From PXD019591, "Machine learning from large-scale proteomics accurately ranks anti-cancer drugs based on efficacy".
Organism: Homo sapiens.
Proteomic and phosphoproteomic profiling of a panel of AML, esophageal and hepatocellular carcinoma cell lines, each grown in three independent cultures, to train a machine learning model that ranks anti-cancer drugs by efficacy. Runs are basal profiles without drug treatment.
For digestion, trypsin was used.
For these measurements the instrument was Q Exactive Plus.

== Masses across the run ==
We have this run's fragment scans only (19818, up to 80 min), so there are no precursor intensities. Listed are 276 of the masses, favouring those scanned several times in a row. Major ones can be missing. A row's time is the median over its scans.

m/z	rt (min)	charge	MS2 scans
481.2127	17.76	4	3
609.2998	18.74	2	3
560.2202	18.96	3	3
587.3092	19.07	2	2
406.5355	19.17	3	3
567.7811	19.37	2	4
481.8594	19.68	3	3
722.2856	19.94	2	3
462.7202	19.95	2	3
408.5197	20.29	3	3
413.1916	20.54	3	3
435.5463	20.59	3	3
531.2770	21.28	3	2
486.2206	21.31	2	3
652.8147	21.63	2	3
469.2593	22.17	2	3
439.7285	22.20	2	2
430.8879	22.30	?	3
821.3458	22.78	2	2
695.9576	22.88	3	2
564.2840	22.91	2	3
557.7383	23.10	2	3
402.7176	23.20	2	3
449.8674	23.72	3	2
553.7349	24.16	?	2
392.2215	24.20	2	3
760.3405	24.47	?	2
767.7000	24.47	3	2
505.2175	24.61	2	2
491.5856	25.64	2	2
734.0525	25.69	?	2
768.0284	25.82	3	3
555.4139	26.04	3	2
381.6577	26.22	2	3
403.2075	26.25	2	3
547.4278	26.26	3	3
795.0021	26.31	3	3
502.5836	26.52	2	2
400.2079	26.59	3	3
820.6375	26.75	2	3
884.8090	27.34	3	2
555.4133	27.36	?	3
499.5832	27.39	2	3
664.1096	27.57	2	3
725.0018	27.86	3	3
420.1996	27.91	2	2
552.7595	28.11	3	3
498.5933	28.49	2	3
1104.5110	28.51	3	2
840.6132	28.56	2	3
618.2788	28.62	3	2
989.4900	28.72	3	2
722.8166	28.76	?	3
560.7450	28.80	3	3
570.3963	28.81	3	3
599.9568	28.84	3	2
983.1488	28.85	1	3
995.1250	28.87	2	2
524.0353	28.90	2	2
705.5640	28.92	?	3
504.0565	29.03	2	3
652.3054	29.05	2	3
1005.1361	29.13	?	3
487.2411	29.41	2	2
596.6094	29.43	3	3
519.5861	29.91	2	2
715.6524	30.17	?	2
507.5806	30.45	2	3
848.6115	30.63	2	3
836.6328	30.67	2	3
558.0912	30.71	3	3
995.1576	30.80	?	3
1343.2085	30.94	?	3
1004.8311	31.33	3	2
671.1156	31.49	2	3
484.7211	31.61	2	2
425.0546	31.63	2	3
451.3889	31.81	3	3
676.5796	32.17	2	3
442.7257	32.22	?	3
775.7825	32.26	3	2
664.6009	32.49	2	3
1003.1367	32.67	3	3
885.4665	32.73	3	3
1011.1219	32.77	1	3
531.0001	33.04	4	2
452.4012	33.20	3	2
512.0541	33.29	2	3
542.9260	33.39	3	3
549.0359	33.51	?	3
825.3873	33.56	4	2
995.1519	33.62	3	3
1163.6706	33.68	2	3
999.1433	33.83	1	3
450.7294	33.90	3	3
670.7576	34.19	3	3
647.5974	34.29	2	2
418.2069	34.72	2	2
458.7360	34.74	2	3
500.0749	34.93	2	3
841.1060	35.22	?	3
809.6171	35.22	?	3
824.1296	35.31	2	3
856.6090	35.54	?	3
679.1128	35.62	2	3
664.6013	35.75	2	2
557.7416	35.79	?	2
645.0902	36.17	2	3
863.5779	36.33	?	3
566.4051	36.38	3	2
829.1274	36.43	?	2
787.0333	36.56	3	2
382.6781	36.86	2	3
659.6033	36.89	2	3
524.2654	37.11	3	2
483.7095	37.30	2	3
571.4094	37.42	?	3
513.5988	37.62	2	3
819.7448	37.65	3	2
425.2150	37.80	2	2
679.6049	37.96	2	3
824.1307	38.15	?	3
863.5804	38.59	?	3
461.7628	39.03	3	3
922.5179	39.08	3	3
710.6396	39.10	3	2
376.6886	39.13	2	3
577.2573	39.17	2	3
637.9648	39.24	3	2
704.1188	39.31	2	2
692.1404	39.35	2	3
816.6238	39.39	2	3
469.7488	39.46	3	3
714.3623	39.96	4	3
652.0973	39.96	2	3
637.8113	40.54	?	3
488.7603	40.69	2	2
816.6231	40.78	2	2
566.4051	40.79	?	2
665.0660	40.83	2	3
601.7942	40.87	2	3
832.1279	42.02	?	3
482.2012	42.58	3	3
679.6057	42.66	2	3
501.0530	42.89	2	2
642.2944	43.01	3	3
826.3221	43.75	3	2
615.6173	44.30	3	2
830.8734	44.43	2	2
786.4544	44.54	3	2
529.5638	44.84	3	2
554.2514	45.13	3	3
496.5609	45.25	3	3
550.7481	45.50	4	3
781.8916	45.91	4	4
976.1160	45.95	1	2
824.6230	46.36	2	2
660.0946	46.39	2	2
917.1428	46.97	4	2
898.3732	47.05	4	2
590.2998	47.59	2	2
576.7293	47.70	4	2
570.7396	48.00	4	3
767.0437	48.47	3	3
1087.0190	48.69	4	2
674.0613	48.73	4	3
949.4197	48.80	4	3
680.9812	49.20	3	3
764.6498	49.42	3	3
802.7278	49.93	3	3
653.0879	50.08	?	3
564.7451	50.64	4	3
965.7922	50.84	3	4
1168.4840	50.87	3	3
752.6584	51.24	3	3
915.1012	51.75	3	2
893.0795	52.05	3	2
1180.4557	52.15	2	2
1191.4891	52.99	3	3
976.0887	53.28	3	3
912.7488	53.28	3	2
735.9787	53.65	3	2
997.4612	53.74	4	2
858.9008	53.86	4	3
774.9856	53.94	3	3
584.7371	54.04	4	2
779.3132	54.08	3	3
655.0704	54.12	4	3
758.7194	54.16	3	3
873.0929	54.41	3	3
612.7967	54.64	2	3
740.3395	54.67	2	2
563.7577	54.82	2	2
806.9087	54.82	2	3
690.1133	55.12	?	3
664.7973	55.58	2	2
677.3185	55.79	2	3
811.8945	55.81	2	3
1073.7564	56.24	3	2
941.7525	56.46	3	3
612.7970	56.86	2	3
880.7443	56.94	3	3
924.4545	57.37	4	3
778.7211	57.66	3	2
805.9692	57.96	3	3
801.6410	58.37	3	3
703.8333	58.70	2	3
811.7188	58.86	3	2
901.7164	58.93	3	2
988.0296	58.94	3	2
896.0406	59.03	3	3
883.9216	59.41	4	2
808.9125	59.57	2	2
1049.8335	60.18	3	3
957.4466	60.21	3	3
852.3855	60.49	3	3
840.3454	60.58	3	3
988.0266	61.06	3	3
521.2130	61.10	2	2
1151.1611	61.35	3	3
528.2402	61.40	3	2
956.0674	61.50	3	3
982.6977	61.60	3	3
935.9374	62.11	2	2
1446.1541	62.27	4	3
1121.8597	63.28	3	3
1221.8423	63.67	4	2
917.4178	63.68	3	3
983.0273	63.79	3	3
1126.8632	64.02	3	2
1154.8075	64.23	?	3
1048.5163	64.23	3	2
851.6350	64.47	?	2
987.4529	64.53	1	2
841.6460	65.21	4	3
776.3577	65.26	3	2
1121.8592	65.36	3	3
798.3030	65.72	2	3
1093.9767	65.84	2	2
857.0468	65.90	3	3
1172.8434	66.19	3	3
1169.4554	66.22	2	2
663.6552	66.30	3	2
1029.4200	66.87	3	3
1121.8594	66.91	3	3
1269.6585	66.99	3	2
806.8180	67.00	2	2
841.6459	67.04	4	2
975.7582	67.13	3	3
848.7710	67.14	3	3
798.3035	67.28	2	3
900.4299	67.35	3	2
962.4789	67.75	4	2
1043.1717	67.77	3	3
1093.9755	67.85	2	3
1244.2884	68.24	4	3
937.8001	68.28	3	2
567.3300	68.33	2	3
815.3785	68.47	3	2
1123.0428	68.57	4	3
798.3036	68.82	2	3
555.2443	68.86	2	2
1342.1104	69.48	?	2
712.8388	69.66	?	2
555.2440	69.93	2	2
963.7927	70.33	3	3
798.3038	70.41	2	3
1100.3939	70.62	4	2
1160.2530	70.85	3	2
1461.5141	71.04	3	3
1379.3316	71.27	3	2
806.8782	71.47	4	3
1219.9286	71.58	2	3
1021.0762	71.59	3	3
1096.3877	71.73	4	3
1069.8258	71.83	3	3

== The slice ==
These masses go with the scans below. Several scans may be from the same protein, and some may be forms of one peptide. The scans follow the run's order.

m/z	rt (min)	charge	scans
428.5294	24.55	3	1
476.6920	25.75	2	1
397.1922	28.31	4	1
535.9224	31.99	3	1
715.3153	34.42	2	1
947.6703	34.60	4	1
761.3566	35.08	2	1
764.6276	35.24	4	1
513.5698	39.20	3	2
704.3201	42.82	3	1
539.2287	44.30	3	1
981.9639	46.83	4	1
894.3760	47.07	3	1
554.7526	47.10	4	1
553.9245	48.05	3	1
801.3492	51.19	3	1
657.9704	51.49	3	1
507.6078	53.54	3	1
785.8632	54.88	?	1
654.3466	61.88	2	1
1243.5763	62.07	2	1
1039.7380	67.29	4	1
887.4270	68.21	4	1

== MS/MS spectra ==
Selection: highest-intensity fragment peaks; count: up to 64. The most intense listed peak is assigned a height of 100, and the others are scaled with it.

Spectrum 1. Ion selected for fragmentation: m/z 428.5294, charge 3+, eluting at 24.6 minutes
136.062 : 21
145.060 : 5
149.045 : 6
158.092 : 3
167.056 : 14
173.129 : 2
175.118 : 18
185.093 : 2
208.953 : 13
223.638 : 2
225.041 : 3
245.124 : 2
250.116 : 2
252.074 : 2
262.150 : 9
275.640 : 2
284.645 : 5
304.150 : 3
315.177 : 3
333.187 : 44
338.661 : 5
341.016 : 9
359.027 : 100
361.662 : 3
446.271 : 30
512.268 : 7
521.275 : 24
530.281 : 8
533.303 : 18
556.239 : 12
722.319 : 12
Peak assignments:
333.187	y3
446.271	y4
521.275	y10-H3PO4^2
533.303	y5
175.118	y1
262.150	y2
145.060	b2
315.177	y3-H2O
158.092	y1-NH3
245.124	y2-NH3
223.638	y4^2
185.093	internal PS
Match: GSGRES(ph)PSLASR
Chance of being right: 95%
Protein: Ataxin-2-like protein (ATXN2L, Q8WWM7)

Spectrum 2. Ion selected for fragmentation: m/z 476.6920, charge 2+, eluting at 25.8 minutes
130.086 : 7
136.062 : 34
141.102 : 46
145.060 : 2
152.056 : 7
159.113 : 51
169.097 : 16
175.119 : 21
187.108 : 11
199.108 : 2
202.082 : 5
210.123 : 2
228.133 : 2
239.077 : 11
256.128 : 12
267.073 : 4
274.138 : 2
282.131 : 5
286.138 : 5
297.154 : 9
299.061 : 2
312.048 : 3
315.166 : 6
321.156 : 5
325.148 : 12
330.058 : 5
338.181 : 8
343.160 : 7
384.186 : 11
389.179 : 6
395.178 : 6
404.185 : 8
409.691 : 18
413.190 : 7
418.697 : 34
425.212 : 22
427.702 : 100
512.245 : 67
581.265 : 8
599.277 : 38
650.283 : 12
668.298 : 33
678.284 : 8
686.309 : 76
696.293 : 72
Peak assignments:
427.702	parent-H3PO4^2
686.309	y6
512.245	y4
159.113	internal VS-CO
599.277	y5
668.298	y6-H2O
425.212	y3
175.119	y1
169.097	b2-H3PO4
256.128	b3-H3PO4
239.077	a2
187.108	internal VS
384.186	y7-H2O^2
581.265	y5-H2O
338.181	y2
343.160	b4-H3PO4
321.156	y2-NH3
267.073	b2
274.138	internal VSS
Match: S(ph)VSSSSYR
Chance of being right: 99%
Protein: Vimentin (VIM, P08670)

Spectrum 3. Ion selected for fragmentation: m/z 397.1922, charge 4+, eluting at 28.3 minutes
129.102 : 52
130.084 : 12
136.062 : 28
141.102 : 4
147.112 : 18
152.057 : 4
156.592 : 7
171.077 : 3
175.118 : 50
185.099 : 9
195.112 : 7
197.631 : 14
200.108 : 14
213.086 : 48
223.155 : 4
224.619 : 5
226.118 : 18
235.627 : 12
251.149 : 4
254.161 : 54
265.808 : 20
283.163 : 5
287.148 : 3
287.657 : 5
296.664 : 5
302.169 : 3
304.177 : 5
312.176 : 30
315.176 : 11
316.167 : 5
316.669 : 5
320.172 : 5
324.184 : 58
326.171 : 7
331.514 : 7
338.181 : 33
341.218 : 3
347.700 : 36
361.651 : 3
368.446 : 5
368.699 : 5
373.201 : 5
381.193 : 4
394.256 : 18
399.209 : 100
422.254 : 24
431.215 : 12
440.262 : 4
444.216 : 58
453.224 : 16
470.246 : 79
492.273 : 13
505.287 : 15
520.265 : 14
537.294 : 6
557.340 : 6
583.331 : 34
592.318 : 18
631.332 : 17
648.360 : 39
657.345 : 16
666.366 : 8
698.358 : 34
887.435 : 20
Peak assignments:
399.209	y3
470.246	y4
254.161	b2
175.118	y1
213.086	internal PD
583.331	y5
698.358	y6
312.176	y2
422.254	b4
265.808	y7^3
592.318	b6-H3PO4
394.256	a4
453.224	y4-NH3
505.287	b5-H2O
200.108	y3^2
235.627	y4^2
195.112	y5^3
326.171	internal PDL
156.592	y2^2
283.163	y5-H2O^2
296.664	b6-H3PO4^2
Match: PRPATS(ph)TPDLASHR
Chance of being right: 55%
Runners-up: PRPAT(ph)STPDLASHR [20%]; PRPATST(ph)PDLASHR [20%]
Protein: Tyrosine-protein phosphatase non-receptor type 14 (PTPN14, Q15678)

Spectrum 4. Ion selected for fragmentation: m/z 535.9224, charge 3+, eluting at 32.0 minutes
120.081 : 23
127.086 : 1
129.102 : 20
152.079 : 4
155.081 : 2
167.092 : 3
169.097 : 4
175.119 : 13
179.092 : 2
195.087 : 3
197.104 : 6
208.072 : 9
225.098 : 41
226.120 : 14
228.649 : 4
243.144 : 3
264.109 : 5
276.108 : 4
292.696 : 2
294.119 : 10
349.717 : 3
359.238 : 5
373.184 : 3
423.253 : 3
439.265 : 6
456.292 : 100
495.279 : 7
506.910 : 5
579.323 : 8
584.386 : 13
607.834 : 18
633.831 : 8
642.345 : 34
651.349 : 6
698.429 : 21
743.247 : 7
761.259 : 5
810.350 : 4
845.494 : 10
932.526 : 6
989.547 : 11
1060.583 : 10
Peak assignments:
456.292	y4
225.098	b2
642.345	y13-H3PO4^2
120.081	imm. F
698.429	y6
607.834	y12^2
226.120	internal GPA
584.386	y5
175.119	y1
989.547	y9
1060.583	y10
845.494	y7
294.119	b3-H3PO4
579.323	y11^2
743.247	b8-H2O
495.279	y9^2
439.265	y4-NH3
197.104	a2
932.526	y8
506.910	y14^3
761.259	b8
359.238	y3
228.649	y4^2
169.097	internal PA
810.350	b9-H3PO4
423.253	y7^2
243.144	internal NK
349.717	y6^2
155.081	internal GP
292.696	y5^2
127.086	internal GP-CO
Match: SHS(ph)GPAGSFNKPAIR
Chance of being right: 98%
Protein: ERBB receptor feedback inhibitor 1 (ERRFI1, Q9UJM3)

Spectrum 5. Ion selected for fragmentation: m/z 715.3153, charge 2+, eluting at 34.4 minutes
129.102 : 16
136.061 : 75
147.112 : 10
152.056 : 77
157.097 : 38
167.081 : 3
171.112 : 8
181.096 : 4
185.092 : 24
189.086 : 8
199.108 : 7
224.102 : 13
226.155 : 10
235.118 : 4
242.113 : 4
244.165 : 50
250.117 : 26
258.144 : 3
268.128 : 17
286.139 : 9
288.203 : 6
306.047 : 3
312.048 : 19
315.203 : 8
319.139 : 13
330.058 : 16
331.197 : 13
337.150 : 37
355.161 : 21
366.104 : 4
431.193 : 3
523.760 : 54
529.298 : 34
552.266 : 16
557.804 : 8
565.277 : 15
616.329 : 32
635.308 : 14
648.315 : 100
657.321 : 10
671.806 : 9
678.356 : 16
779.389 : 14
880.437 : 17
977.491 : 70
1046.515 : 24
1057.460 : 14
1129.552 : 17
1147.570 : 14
Peak assignments:
977.491	y9
523.760	y10-H3PO4^2
244.165	y2
157.097	a2
529.298	y5
616.329	y6
185.092	b2
1046.515	y10-H3PO4
355.161	b4-H3PO4
268.128	b3-H2O
880.437	y8
129.102	y1-H2O
779.389	y7
1147.570	y11-H3PO4
331.197	y3
147.112	y1
226.155	y2-H2O
286.139	b3
171.112	internal PT-CO
189.086	internal TS
199.108	internal PT
181.096	internal PT-H2O
366.104	internal PTS(ph)
167.081	b2-H2O
258.144	a3
Match: SPTS(ph)PTYSPTSPK
Chance of being right: 99%
Protein: DNA-directed RNA polymerase II subunit RPB1 (POLR2A, P24928)

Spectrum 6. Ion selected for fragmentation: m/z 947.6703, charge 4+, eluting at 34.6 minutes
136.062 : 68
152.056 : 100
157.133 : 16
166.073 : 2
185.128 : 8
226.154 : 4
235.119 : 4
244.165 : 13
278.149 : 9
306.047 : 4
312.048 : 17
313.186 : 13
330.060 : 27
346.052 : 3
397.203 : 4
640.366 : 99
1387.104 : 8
Peak assignments:
640.366	y6
157.133	a2
244.165	y2
313.186	b3
1387.104	b28^2
185.128	b2
226.154	y2-H2O
Match: ALQADSPHSSSGMSEVHSPGEHSGQSQGPPT(ph)PPTTPK
Chance of being right: 25%
Runners-up: ALQADSPHSSSGMSEVHS(ph)PGEHSGQSQGPPTPPTTPK [10%]; ALQADS(ph)PHSSSGMSEVHSPGEHSGQSQGPPTPPTTPK [10%]; another sequence or form [55%]
Protein: Transcription factor SOX-9 (SOX9, P48436), if the peptide is right

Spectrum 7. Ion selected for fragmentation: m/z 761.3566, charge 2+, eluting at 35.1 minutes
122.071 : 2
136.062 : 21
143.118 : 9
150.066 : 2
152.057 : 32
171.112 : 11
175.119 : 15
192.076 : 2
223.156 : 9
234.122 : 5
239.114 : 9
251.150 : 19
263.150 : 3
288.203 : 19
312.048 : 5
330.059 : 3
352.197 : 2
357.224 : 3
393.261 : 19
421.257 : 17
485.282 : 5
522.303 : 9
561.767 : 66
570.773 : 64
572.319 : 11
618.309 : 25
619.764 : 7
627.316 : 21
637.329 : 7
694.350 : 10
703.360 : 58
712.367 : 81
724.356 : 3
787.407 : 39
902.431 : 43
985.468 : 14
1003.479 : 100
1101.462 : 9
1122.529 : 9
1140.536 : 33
Peak assignments:
1003.479	y9-H3PO4
712.367	parent-H3PO4^2
570.773	y10-H3PO4^2
902.431	y8-H3PO4
787.407	y7-H3PO4
1140.536	y10-H3PO4
627.316	y11-H3PO4^2
251.150	internal LH
288.203	y2
393.261	a4
421.257	b4
175.119	y1
171.112	b2
572.319	y5-H3PO4
223.156	internal LH-CO
143.118	a2
239.114	internal HT
1101.462	y9
522.303	b5
619.764	y10^2
637.329	b6
485.282	y4-H3PO4
357.224	y3-H3PO4
724.356	b7
352.197	internal LHT
Match: GILHTDSQSQS(ph)LR
Chance of being right: 90%
Runners-up: GILHTDSQS(ph)QSLR [5%]
Protein: Tyrosine-protein phosphatase non-receptor type 14 (PTPN14, Q15678)

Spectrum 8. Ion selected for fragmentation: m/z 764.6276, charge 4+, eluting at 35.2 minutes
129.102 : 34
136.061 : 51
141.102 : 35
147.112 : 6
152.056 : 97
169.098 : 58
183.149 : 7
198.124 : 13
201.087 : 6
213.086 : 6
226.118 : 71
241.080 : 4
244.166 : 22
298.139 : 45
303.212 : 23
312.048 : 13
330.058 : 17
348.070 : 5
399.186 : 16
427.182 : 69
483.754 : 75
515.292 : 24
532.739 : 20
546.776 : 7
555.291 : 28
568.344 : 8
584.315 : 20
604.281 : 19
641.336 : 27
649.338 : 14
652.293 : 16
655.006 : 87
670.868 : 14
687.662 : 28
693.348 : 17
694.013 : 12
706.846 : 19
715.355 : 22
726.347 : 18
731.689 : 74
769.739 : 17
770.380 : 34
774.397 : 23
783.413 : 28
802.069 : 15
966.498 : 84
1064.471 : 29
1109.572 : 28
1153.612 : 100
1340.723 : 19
Peak assignments: nothing assigned
Match: unknown

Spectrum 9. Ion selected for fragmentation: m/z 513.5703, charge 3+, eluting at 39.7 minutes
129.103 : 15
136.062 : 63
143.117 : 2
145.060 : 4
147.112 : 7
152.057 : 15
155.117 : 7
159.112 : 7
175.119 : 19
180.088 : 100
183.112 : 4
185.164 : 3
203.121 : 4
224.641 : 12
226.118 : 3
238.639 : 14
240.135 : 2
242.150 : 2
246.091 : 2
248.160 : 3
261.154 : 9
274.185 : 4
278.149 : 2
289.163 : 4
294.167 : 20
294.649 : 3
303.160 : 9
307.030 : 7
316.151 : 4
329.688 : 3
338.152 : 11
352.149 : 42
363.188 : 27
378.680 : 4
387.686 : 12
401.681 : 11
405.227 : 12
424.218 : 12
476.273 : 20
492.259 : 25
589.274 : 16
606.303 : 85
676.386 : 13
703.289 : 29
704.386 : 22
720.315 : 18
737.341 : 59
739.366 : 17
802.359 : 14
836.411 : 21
Peak assignments:
606.303	y5
737.341	y6
352.149	b5^2
703.289	b5
363.188	b3-H3PO4
492.259	y4
704.386	b6-H3PO4
836.411	y7
476.273	b4-H3PO4
294.167	b2
175.119	y1
720.315	y6-NH3
589.274	y5-NH3
802.359	b6
238.639	b4-H3PO4^2
405.227	y3
401.681	b6^2
303.160	b5-H3PO4^2
274.185	y2
294.649	y5-H2O^2
246.091	internal MN
Match: RHS(ph)LEVMNSMVR
Chance of being right: 99%
Protein: Tyrosine-protein phosphatase non-receptor type 14 (PTPN14, Q15678)

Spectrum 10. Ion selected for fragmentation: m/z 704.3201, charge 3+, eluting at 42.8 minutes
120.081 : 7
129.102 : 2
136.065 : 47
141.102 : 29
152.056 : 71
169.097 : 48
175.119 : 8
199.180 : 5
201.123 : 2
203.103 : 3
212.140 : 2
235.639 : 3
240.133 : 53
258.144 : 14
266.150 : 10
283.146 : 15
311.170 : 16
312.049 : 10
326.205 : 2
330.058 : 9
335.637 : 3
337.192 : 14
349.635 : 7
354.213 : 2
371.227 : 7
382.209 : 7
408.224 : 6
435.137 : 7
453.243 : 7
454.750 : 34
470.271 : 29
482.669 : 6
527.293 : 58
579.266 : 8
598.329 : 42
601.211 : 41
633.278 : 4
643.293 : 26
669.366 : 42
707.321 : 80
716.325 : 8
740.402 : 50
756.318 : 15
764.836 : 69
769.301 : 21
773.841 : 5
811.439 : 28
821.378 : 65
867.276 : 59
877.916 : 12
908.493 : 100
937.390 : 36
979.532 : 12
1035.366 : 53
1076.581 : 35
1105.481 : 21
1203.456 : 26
Peak assignments:
908.493	y10
867.276	b7
527.293	y5
1035.366	b9
240.133	internal APA
740.402	y8
169.097	internal PA
598.329	y6
669.366	y7
601.211	b5-H3PO4
937.390	b9-H3PO4
1076.581	y12
454.750	y10^2
470.271	y4
141.102	internal PA-CO
811.439	y9
1203.456	b11
769.301	b7-H3PO4
1105.481	b11-H3PO4
311.170	internal APAA
979.532	y11
266.150	internal PAP
175.119	y1
453.243	y4-NH3
349.635	b6-H3PO4^2
382.209	internal PAAAA
435.137	b3
482.669	b8^2
408.224	internal PAPAA
235.639	y4^2
Match: (pyro)-QRS(ph)PS(ph)PAPAPAPAAAAGPPTR
Chance of being right: 99%
Protein: Splicing factor, arginine/serine-rich 19 (SCAF1, Q9H7N4)

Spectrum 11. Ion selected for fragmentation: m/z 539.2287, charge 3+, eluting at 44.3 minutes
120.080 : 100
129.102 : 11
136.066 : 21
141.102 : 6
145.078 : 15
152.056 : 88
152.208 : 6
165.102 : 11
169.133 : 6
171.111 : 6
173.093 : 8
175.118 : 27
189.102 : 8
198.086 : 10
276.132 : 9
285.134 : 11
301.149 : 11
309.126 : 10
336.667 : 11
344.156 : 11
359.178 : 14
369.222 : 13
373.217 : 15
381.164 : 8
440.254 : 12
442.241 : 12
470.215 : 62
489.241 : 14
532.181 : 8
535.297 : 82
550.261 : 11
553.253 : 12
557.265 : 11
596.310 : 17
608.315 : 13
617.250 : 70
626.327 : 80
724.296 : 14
Peak assignments:
120.080	imm. F
626.327	y6-H3PO4
617.250	b5
470.215	b4
175.118	y1
373.217	y3
724.296	y6
442.241	y4-H3PO4
553.253	b5-CH4SO
285.134	b2
309.126	b5^2
276.132	internal FQ
381.164	b3-H2O
Match: HFNAM(ox)FQPSS(ph)PTR
Chance of being right: 95%
Protein: General transcription factor 3C polypeptide 2 (GTF3C2, Q8WUA4)

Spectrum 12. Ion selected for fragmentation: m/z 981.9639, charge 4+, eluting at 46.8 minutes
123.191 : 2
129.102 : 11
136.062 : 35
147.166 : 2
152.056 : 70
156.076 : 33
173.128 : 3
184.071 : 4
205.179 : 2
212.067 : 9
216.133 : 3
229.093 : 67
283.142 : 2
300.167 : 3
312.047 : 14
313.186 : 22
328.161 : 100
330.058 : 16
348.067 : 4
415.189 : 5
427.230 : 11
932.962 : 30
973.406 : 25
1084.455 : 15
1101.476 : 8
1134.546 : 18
Peak assignments:
328.161	b3
229.093	b2
156.076	y1
973.406	y9
313.186	internal NVV
1084.455	y10-NH3
427.230	b4
212.067	b2-NH3
1101.476	y10
415.189	y4
216.133	internal SK
300.167	a3
Match: NNVVPSKPGASAISHTVST(ph)PELANMQLQGSHNYSTAH
Chance of being right: 15%
Runners-up: NNVVPSKPGASAISHTVS(ph)TPELANMQLQGSHNYSTAH [10%]; NNVVPS(ph)KPGASAISHTVSTPELANMQLQGSHNYSTAH [10%]; NNVVPSKPGAS(ph)AISHTVSTPELANMQLQGSHNYSTAH [10%]; another sequence or form [55%]
Protein: Tyrosine-protein phosphatase non-receptor type 14 (PTPN14, Q15678), if the peptide is right

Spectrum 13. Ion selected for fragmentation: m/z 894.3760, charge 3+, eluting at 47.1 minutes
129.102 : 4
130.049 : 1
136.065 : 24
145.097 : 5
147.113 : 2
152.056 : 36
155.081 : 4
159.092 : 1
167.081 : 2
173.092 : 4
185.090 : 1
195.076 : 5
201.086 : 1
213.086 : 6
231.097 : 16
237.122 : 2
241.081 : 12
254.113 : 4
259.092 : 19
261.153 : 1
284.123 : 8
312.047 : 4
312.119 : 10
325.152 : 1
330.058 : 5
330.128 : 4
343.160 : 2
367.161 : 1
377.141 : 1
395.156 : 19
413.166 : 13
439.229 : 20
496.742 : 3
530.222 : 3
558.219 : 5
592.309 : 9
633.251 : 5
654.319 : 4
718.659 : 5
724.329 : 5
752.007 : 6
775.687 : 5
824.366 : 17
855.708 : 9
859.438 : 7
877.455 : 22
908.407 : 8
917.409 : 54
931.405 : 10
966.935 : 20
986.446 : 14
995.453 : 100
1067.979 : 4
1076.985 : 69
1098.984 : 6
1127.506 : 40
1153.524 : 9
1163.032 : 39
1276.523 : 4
Peak assignments:
995.453	y18-H3PO4^2
1076.985	y19-H3PO4^2
917.409	y16-H3PO4^2
1127.506	y20-H3PO4^2
1163.032	y21-H3PO4^2
877.455	y8
966.935	y17-H3PO4^2
439.229	y8^2
259.092	b2
824.366	y15-H3PO4^2
231.097	a2
413.166	b4-H2O
241.081	b2-H2O
312.119	b3-H2O
592.309	y6
859.438	y8-H2O
724.329	y13-H3PO4^2
633.251	b6-H2O
145.097	internal AT-CO
155.081	internal AT-H2O
129.102	y1-H2O
330.128	b3
173.092	internal AT
1276.523	y22^2
496.742	y9^2
167.081	internal PS-H2O
147.113	y1
201.086	internal EA
261.153	y3
159.092	imm. W
185.090	internal PS
Match: EEATYGVWAERDS(ph)DDERPSFGGK
Chance of being right: 99%
Protein: Tuftelin-interacting protein 11 (TFIP11, Q9UBB9)

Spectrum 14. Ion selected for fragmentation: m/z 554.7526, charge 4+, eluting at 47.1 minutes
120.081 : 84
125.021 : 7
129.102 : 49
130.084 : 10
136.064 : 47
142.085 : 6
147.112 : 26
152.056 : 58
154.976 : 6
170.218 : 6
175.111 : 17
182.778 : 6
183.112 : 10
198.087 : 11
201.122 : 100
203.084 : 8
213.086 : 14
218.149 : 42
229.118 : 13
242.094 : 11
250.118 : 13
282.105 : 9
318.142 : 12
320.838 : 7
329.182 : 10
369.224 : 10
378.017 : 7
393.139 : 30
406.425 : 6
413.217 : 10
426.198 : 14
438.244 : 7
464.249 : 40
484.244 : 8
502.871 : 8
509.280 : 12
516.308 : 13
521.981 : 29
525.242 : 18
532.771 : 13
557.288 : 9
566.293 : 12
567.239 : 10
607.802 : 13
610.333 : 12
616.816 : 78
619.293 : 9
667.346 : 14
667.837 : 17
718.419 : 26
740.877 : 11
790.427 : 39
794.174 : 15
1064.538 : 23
Peak assignments:
201.122	a2
120.081	imm. F
616.816	y11^2
129.102	y1-H2O
218.149	y2
464.249	y8^2
790.427	y7
147.112	y1
213.086	internal PD
426.198	b4-H3PO4
667.346	y12^2
229.118	b2
607.802	y11-H2O^2
566.293	y10^2
740.877	y13^2
329.182	a3
130.084	y1-NH3
557.288	y10-H2O^2
Match: DLQS(ph)PDFTTGFHSDKIEAK
Chance of being right: 99%
Protein: Inhibitor of Bruton tyrosine kinase (IBTK, Q9P2D0)

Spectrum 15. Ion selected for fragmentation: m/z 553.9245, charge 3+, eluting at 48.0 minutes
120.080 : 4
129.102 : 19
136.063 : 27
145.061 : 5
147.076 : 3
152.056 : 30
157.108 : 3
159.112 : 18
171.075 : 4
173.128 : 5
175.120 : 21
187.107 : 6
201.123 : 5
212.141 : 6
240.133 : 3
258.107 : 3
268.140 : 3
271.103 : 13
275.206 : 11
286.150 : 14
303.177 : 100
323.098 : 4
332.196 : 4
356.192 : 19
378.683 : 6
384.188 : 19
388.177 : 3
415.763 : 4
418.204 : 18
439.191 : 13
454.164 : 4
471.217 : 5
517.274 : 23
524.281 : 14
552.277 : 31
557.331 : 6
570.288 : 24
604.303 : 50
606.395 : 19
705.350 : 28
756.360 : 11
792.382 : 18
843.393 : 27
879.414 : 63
Peak assignments:
303.177	y2
879.414	y8
604.303	y5
705.350	y6
570.288	b7-H3PO4
517.274	y4
175.120	y1
384.188	b5-H3PO4
159.112	internal SV-CO
792.382	y7
418.204	y3
286.150	y2-NH3
271.103	b4-H3PO4
187.107	internal SV
173.128	internal IS-CO
145.061	b2
201.123	internal IS
471.217	b6-H3PO4
157.108	y1-H2O
Match: SGS(ph)GISVISSTSVDQR
Chance of being right: 60%
Runners-up: SGSGIS(ph)VISSTSVDQR [25%]; S(ph)GSGISVISSTSVDQR [10%]
Protein: Intersectin-1 (ITSN1, Q15811)

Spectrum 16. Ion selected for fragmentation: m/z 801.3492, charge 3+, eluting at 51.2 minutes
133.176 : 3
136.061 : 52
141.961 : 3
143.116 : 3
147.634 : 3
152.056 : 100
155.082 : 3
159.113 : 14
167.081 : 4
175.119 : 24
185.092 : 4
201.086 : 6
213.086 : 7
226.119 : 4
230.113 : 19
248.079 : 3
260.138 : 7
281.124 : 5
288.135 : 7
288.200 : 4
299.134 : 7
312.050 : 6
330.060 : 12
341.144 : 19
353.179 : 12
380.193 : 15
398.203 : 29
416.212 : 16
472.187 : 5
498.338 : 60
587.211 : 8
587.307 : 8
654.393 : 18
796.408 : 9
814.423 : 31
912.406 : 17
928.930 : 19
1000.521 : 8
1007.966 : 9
Peak assignments:
498.338	y4
814.423	y7-H3PO4
398.203	b4-H2O
175.119	y1
341.144	internal PDQ
230.113	b2
654.393	y6-H3PO4
912.406	y7
416.212	b4
587.211	internal PDQMD
1000.521	y9-H3PO4
213.086	b2-NH3
299.134	b3-H2O
472.187	internal PDQM
288.200	y2
Match: QTSVPDQMDNTSSVC(cam)SS(ph)PLIR
Chance of being right: 80%
Runners-up: QTSVPDQMDNTSSVC(cam)S(ph)SPLIR [10%]
Protein: Sorting nexin-16 (SNX16, P57768)

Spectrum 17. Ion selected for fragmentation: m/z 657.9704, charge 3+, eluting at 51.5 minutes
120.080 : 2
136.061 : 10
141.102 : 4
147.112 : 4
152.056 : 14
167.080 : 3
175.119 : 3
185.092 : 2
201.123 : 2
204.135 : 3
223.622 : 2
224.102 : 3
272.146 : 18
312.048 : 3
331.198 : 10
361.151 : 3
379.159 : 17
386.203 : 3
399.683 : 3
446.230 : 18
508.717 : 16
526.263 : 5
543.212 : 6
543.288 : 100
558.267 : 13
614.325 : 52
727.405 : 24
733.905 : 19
Peak assignments:
543.288	y5
614.325	y6
727.405	y7
272.146	y5^2
446.230	y4
526.263	y5-NH3
167.080	b2-H2O
175.119	y1
223.622	y4^2
185.092	b2
Match: SPEHQPSAMS(ph)LLAPPSSR
Chance of being right: 35%
Runners-up: S(ph)PEHQPSAMSLLAPPSSR [30%]; SPEHQPS(ph)AMSLLAPPSSR [25%]
Protein: Citron Rho-interacting kinase (CIT, O14578)

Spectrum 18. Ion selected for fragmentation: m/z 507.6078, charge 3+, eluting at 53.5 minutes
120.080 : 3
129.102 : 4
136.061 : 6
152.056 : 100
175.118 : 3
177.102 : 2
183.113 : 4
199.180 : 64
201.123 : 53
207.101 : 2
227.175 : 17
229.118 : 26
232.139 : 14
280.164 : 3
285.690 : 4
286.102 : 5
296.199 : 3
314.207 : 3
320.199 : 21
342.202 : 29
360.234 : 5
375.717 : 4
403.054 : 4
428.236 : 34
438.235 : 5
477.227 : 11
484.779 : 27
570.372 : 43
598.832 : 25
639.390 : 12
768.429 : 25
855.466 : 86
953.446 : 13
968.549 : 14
Peak assignments:
855.466	y8-H3PO4
199.180	a2
201.123	internal IS
570.372	y5
428.236	y8-H3PO4^2
342.202	b3
484.779	y9-H3PO4^2
229.118	internal LD
598.832	y11-H3PO4^2
768.429	y7-H3PO4
320.199	y6-H3PO4^2
227.175	b2
968.549	y9-H3PO4
232.139	y2
953.446	y8
639.390	y6-H3PO4
477.227	y8^2
360.234	y3
183.113	internal IS-H2O
285.690	y5^2
175.118	y1
314.207	a3
Match: ILDLISES(ph)PIKGR
Chance of being right: 99%
Protein: Heterogeneous nuclear ribonucleoprotein K (HNRNPK, P61978)

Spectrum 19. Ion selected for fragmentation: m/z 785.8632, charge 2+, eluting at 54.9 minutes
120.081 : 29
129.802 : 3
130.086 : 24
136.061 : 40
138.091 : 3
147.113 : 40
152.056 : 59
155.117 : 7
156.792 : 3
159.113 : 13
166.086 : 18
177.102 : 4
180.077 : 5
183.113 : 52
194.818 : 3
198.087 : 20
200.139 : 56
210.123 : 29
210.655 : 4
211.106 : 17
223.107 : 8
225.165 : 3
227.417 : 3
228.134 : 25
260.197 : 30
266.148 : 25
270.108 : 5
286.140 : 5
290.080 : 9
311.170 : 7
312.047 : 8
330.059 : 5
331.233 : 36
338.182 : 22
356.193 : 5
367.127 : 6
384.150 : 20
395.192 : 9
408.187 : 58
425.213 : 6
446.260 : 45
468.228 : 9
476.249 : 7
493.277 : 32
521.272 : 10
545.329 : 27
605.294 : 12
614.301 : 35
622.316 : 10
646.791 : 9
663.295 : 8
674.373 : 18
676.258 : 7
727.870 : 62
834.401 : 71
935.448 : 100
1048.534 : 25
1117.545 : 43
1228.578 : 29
Peak assignments:
935.448	y8
834.401	y7
200.139	a2
446.260	y4
1117.545	y10-H3PO4
147.113	y1
331.233	y3
260.197	y2
210.123	b2-H2O
545.329	y5
228.134	b2
1048.534	y9
130.086	y1-NH3
338.182	b3-H2O
674.373	y6
211.106	b2-NH3
468.228	y8^2
290.080	internal C(cam)E
663.295	y11-H2O^2
425.213	b4-H3PO4
356.193	b3
286.140	internal VDA
Match: QVQS(ph)LTC(cam)EVDALK
Chance of being right: 99%
Protein: Vimentin (VIM, P08670)

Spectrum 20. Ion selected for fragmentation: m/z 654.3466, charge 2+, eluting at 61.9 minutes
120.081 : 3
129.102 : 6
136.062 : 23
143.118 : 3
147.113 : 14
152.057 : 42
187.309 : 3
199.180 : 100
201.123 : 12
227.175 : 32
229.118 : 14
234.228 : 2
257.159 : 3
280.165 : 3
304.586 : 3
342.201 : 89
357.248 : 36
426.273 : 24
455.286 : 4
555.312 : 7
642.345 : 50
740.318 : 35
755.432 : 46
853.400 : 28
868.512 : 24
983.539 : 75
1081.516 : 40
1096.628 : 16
Compared with scan 18, this peptide measures about 213.12 Da lighter. Shared peaks include that scan's b2 and b3. Moved by the same mass: that scan's y3 to 147.113 (y1 here), y5 to 357.248 (y3 here), y8 to 740.318 (y6 here).
Peak assignments:
199.180	a2
342.201	b3
983.539	y9-H3PO4
642.345	y6-H3PO4
755.432	y7-H3PO4
1081.516	y9
357.248	y3
740.318	y6
227.175	b2
853.400	y7
426.273	y4-H3PO4
868.512	y8-H3PO4
1096.628	y10-H3PO4
147.113	y1
229.118	internal LD
201.123	internal IS
555.312	y5-H3PO4
129.102	y1-H2O
455.286	b4
Match: ILDLISES(ph)PIK
Chance of being right: 98%
Protein: Heterogeneous nuclear ribonucleoprotein K (HNRNPK, P61978)

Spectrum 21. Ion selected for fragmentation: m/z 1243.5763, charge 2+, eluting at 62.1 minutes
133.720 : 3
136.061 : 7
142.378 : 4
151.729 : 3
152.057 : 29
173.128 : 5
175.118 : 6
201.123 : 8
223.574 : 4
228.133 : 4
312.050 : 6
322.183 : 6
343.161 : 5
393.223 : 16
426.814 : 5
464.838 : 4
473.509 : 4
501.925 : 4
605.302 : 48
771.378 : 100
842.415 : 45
Peak assignments:
771.378	y7-H3PO4
605.302	y5
842.415	y8-H3PO4
393.223	y3
201.123	b2
175.118	y1
322.183	y2
173.128	a2
343.161	internal VQD
228.133	internal VQ
Match: SLVQDSLSTNSSDLVAPS(ph)PDAFR
Chance of being right: 90%
Protein: TP53-binding protein 1 (TP53BP1, Q12888)

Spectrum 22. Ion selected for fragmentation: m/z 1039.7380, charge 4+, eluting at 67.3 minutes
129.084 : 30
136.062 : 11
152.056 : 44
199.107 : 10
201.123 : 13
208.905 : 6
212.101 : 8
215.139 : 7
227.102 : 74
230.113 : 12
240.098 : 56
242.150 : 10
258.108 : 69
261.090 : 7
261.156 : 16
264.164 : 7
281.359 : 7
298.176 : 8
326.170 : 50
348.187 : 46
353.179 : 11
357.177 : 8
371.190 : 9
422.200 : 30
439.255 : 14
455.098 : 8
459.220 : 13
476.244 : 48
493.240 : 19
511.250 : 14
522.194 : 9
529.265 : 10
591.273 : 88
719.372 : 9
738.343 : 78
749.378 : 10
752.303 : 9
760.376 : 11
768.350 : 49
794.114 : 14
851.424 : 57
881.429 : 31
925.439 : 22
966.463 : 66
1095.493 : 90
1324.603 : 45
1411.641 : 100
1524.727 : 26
Peak assignments:
1411.641	y12
1095.493	y9
591.273	y5
738.343	y6
227.102	internal PE
258.108	b2
966.463	y8
851.424	y7
240.098	b2-H2O
326.170	internal PEV
768.350	b7-H2O
476.244	y4
348.187	y3
1324.603	y11
881.429	b8-H2O
1524.727	y13
925.439	y16^2
261.156	y2
439.255	internal PEVL
511.250	b5-H2O
459.220	y4-NH3
201.123	internal LS
230.113	a2
353.179	b3-H2O
199.107	internal PE-CO
242.150	internal QL
529.265	b5
371.190	b3
522.194	internal KS(ph)PE
261.090	internal ME
Match: EQLSAQELMESGLQIQKS(ph)PEPEVLSTQEDLFDQSNK
Chance of being right: 50%
Runners-up: EQLSAQELMES(ph)GLQIQKSPEPEVLSTQEDLFDQSNK [20%]; EQLS(ph)AQELMESGLQIQKSPEPEVLSTQEDLFDQSNK [20%]
Protein: TP53-binding protein 1 (TP53BP1, Q12888)

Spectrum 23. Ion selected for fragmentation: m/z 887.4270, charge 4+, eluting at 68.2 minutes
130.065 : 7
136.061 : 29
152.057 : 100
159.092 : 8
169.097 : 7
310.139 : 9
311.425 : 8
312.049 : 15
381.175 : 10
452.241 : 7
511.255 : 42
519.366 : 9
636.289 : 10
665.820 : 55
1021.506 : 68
Peak assignments:
1021.506	b9
665.820	y14^2
511.255	b9^2
381.175	internal PAPD
310.139	internal PDP
159.092	imm. W
169.097	internal PA
Match: RSS(ph)VDLGLLSSWSLPASPAPDPPDPPDSAGPGPAR
Chance of being right: 15%
Runners-up: RS(ph)SVDLGLLSSWSLPASPAPDPPDPPDSAGPGPAR [15%]; RSSVDLGLLSSWSLPAS(ph)PAPDPPDPPDSAGPGPAR [15%]; RSSVDLGLLS(ph)SWSLPASPAPDPPDPPDSAGPGPAR [5%]; another sequence or form [50%]
Protein: Serine/threonine-protein kinase WNK4 (WNK4, Q96J92), if the peptide is right

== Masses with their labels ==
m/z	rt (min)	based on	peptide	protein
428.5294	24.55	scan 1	GSGRES(ph)PSLASR	ATXN2L
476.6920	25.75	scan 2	S(ph)VSSSSYR	VIM
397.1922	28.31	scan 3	PRPATS(ph)TPDLASHR (site uncertain)	PTPN14
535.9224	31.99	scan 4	SHS(ph)GPAGSFNKPAIR	ERRFI1
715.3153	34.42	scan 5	SPTS(ph)PTYSPTSPK	POLR2A
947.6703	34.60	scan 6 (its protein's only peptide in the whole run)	ALQADSPHSSSGMSEVHSPGEHSGQSQGPPT(ph)PPTTPK (only a guess)	SOX9, if the peptide is right (rests on one peptide)
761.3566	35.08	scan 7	GILHTDSQSQS(ph)LR (site uncertain)	PTPN14
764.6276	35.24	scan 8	unlabelled	-
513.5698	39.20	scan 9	RHS(ph)LEVMNSMVR	PTPN14
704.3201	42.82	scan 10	(pyro)-QRS(ph)PS(ph)PAPAPAPAAAAGPPTR	SCAF1
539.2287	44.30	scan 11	HFNAM(ox)FQPSS(ph)PTR	GTF3C2
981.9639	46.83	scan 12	NNVVPSKPGASAISHTVST(ph)PELANMQLQGSHNYSTAH (only a guess)	PTPN14, if the peptide is right
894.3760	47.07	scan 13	EEATYGVWAERDS(ph)DDERPSFGGK	TFIP11
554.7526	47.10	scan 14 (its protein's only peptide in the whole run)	DLQS(ph)PDFTTGFHSDKIEAK	IBTK (rests on one peptide)
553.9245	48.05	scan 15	SGS(ph)GISVISSTSVDQR (site uncertain)	ITSN1
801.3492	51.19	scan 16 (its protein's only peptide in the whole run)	QTSVPDQMDNTSSVC(cam)SS(ph)PLIR (site uncertain)	SNX16 (rests on one peptide)
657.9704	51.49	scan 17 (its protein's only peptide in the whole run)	SPEHQPSAMS(ph)LLAPPSSR (site uncertain)	CIT (rests on one peptide)
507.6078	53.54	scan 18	ILDLISES(ph)PIKGR	HNRNPK
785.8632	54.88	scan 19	QVQS(ph)LTC(cam)EVDALK	VIM
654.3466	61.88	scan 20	ILDLISES(ph)PIK	HNRNPK
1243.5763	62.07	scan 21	SLVQDSLSTNSSDLVAPS(ph)PDAFR	TP53BP1
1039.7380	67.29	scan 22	EQLSAQELMESGLQIQKS(ph)PEPEVLSTQEDLFDQSNK (site uncertain)	TP53BP1
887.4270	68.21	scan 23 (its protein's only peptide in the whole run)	RSS(ph)VDLGLLSSWSLPASPAPDPPDPPDSAGPGPAR (only a guess)	WNK4, if the peptide is right (rests on one peptide)

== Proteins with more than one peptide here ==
- Scans 2 and 19: 2 peptides of Vimentin (VIM, P08670). These scans cover residues 5-12 and 322-334 of its 466 residues.
- Scans 3, 7 and 9: 3 peptides of Tyrosine-protein phosphatase non-receptor type 14 (PTPN14, Q15678). These scans cover residues 455-467, 573-586 and 640-651 of its 1187 residues. Scan 12 may belong here too.
- Scans 18 and 20: 2 peptides of Heterogeneous nuclear ribonucleoprotein K (HNRNPK, P61978). These scans cover residues 209-221 of its 463 residues.
- Scans 21 and 22: 2 peptides of TP53-binding protein 1 (TP53BP1, Q12888). These scans cover residues 277-312 and 349-371 of its 1972 residues.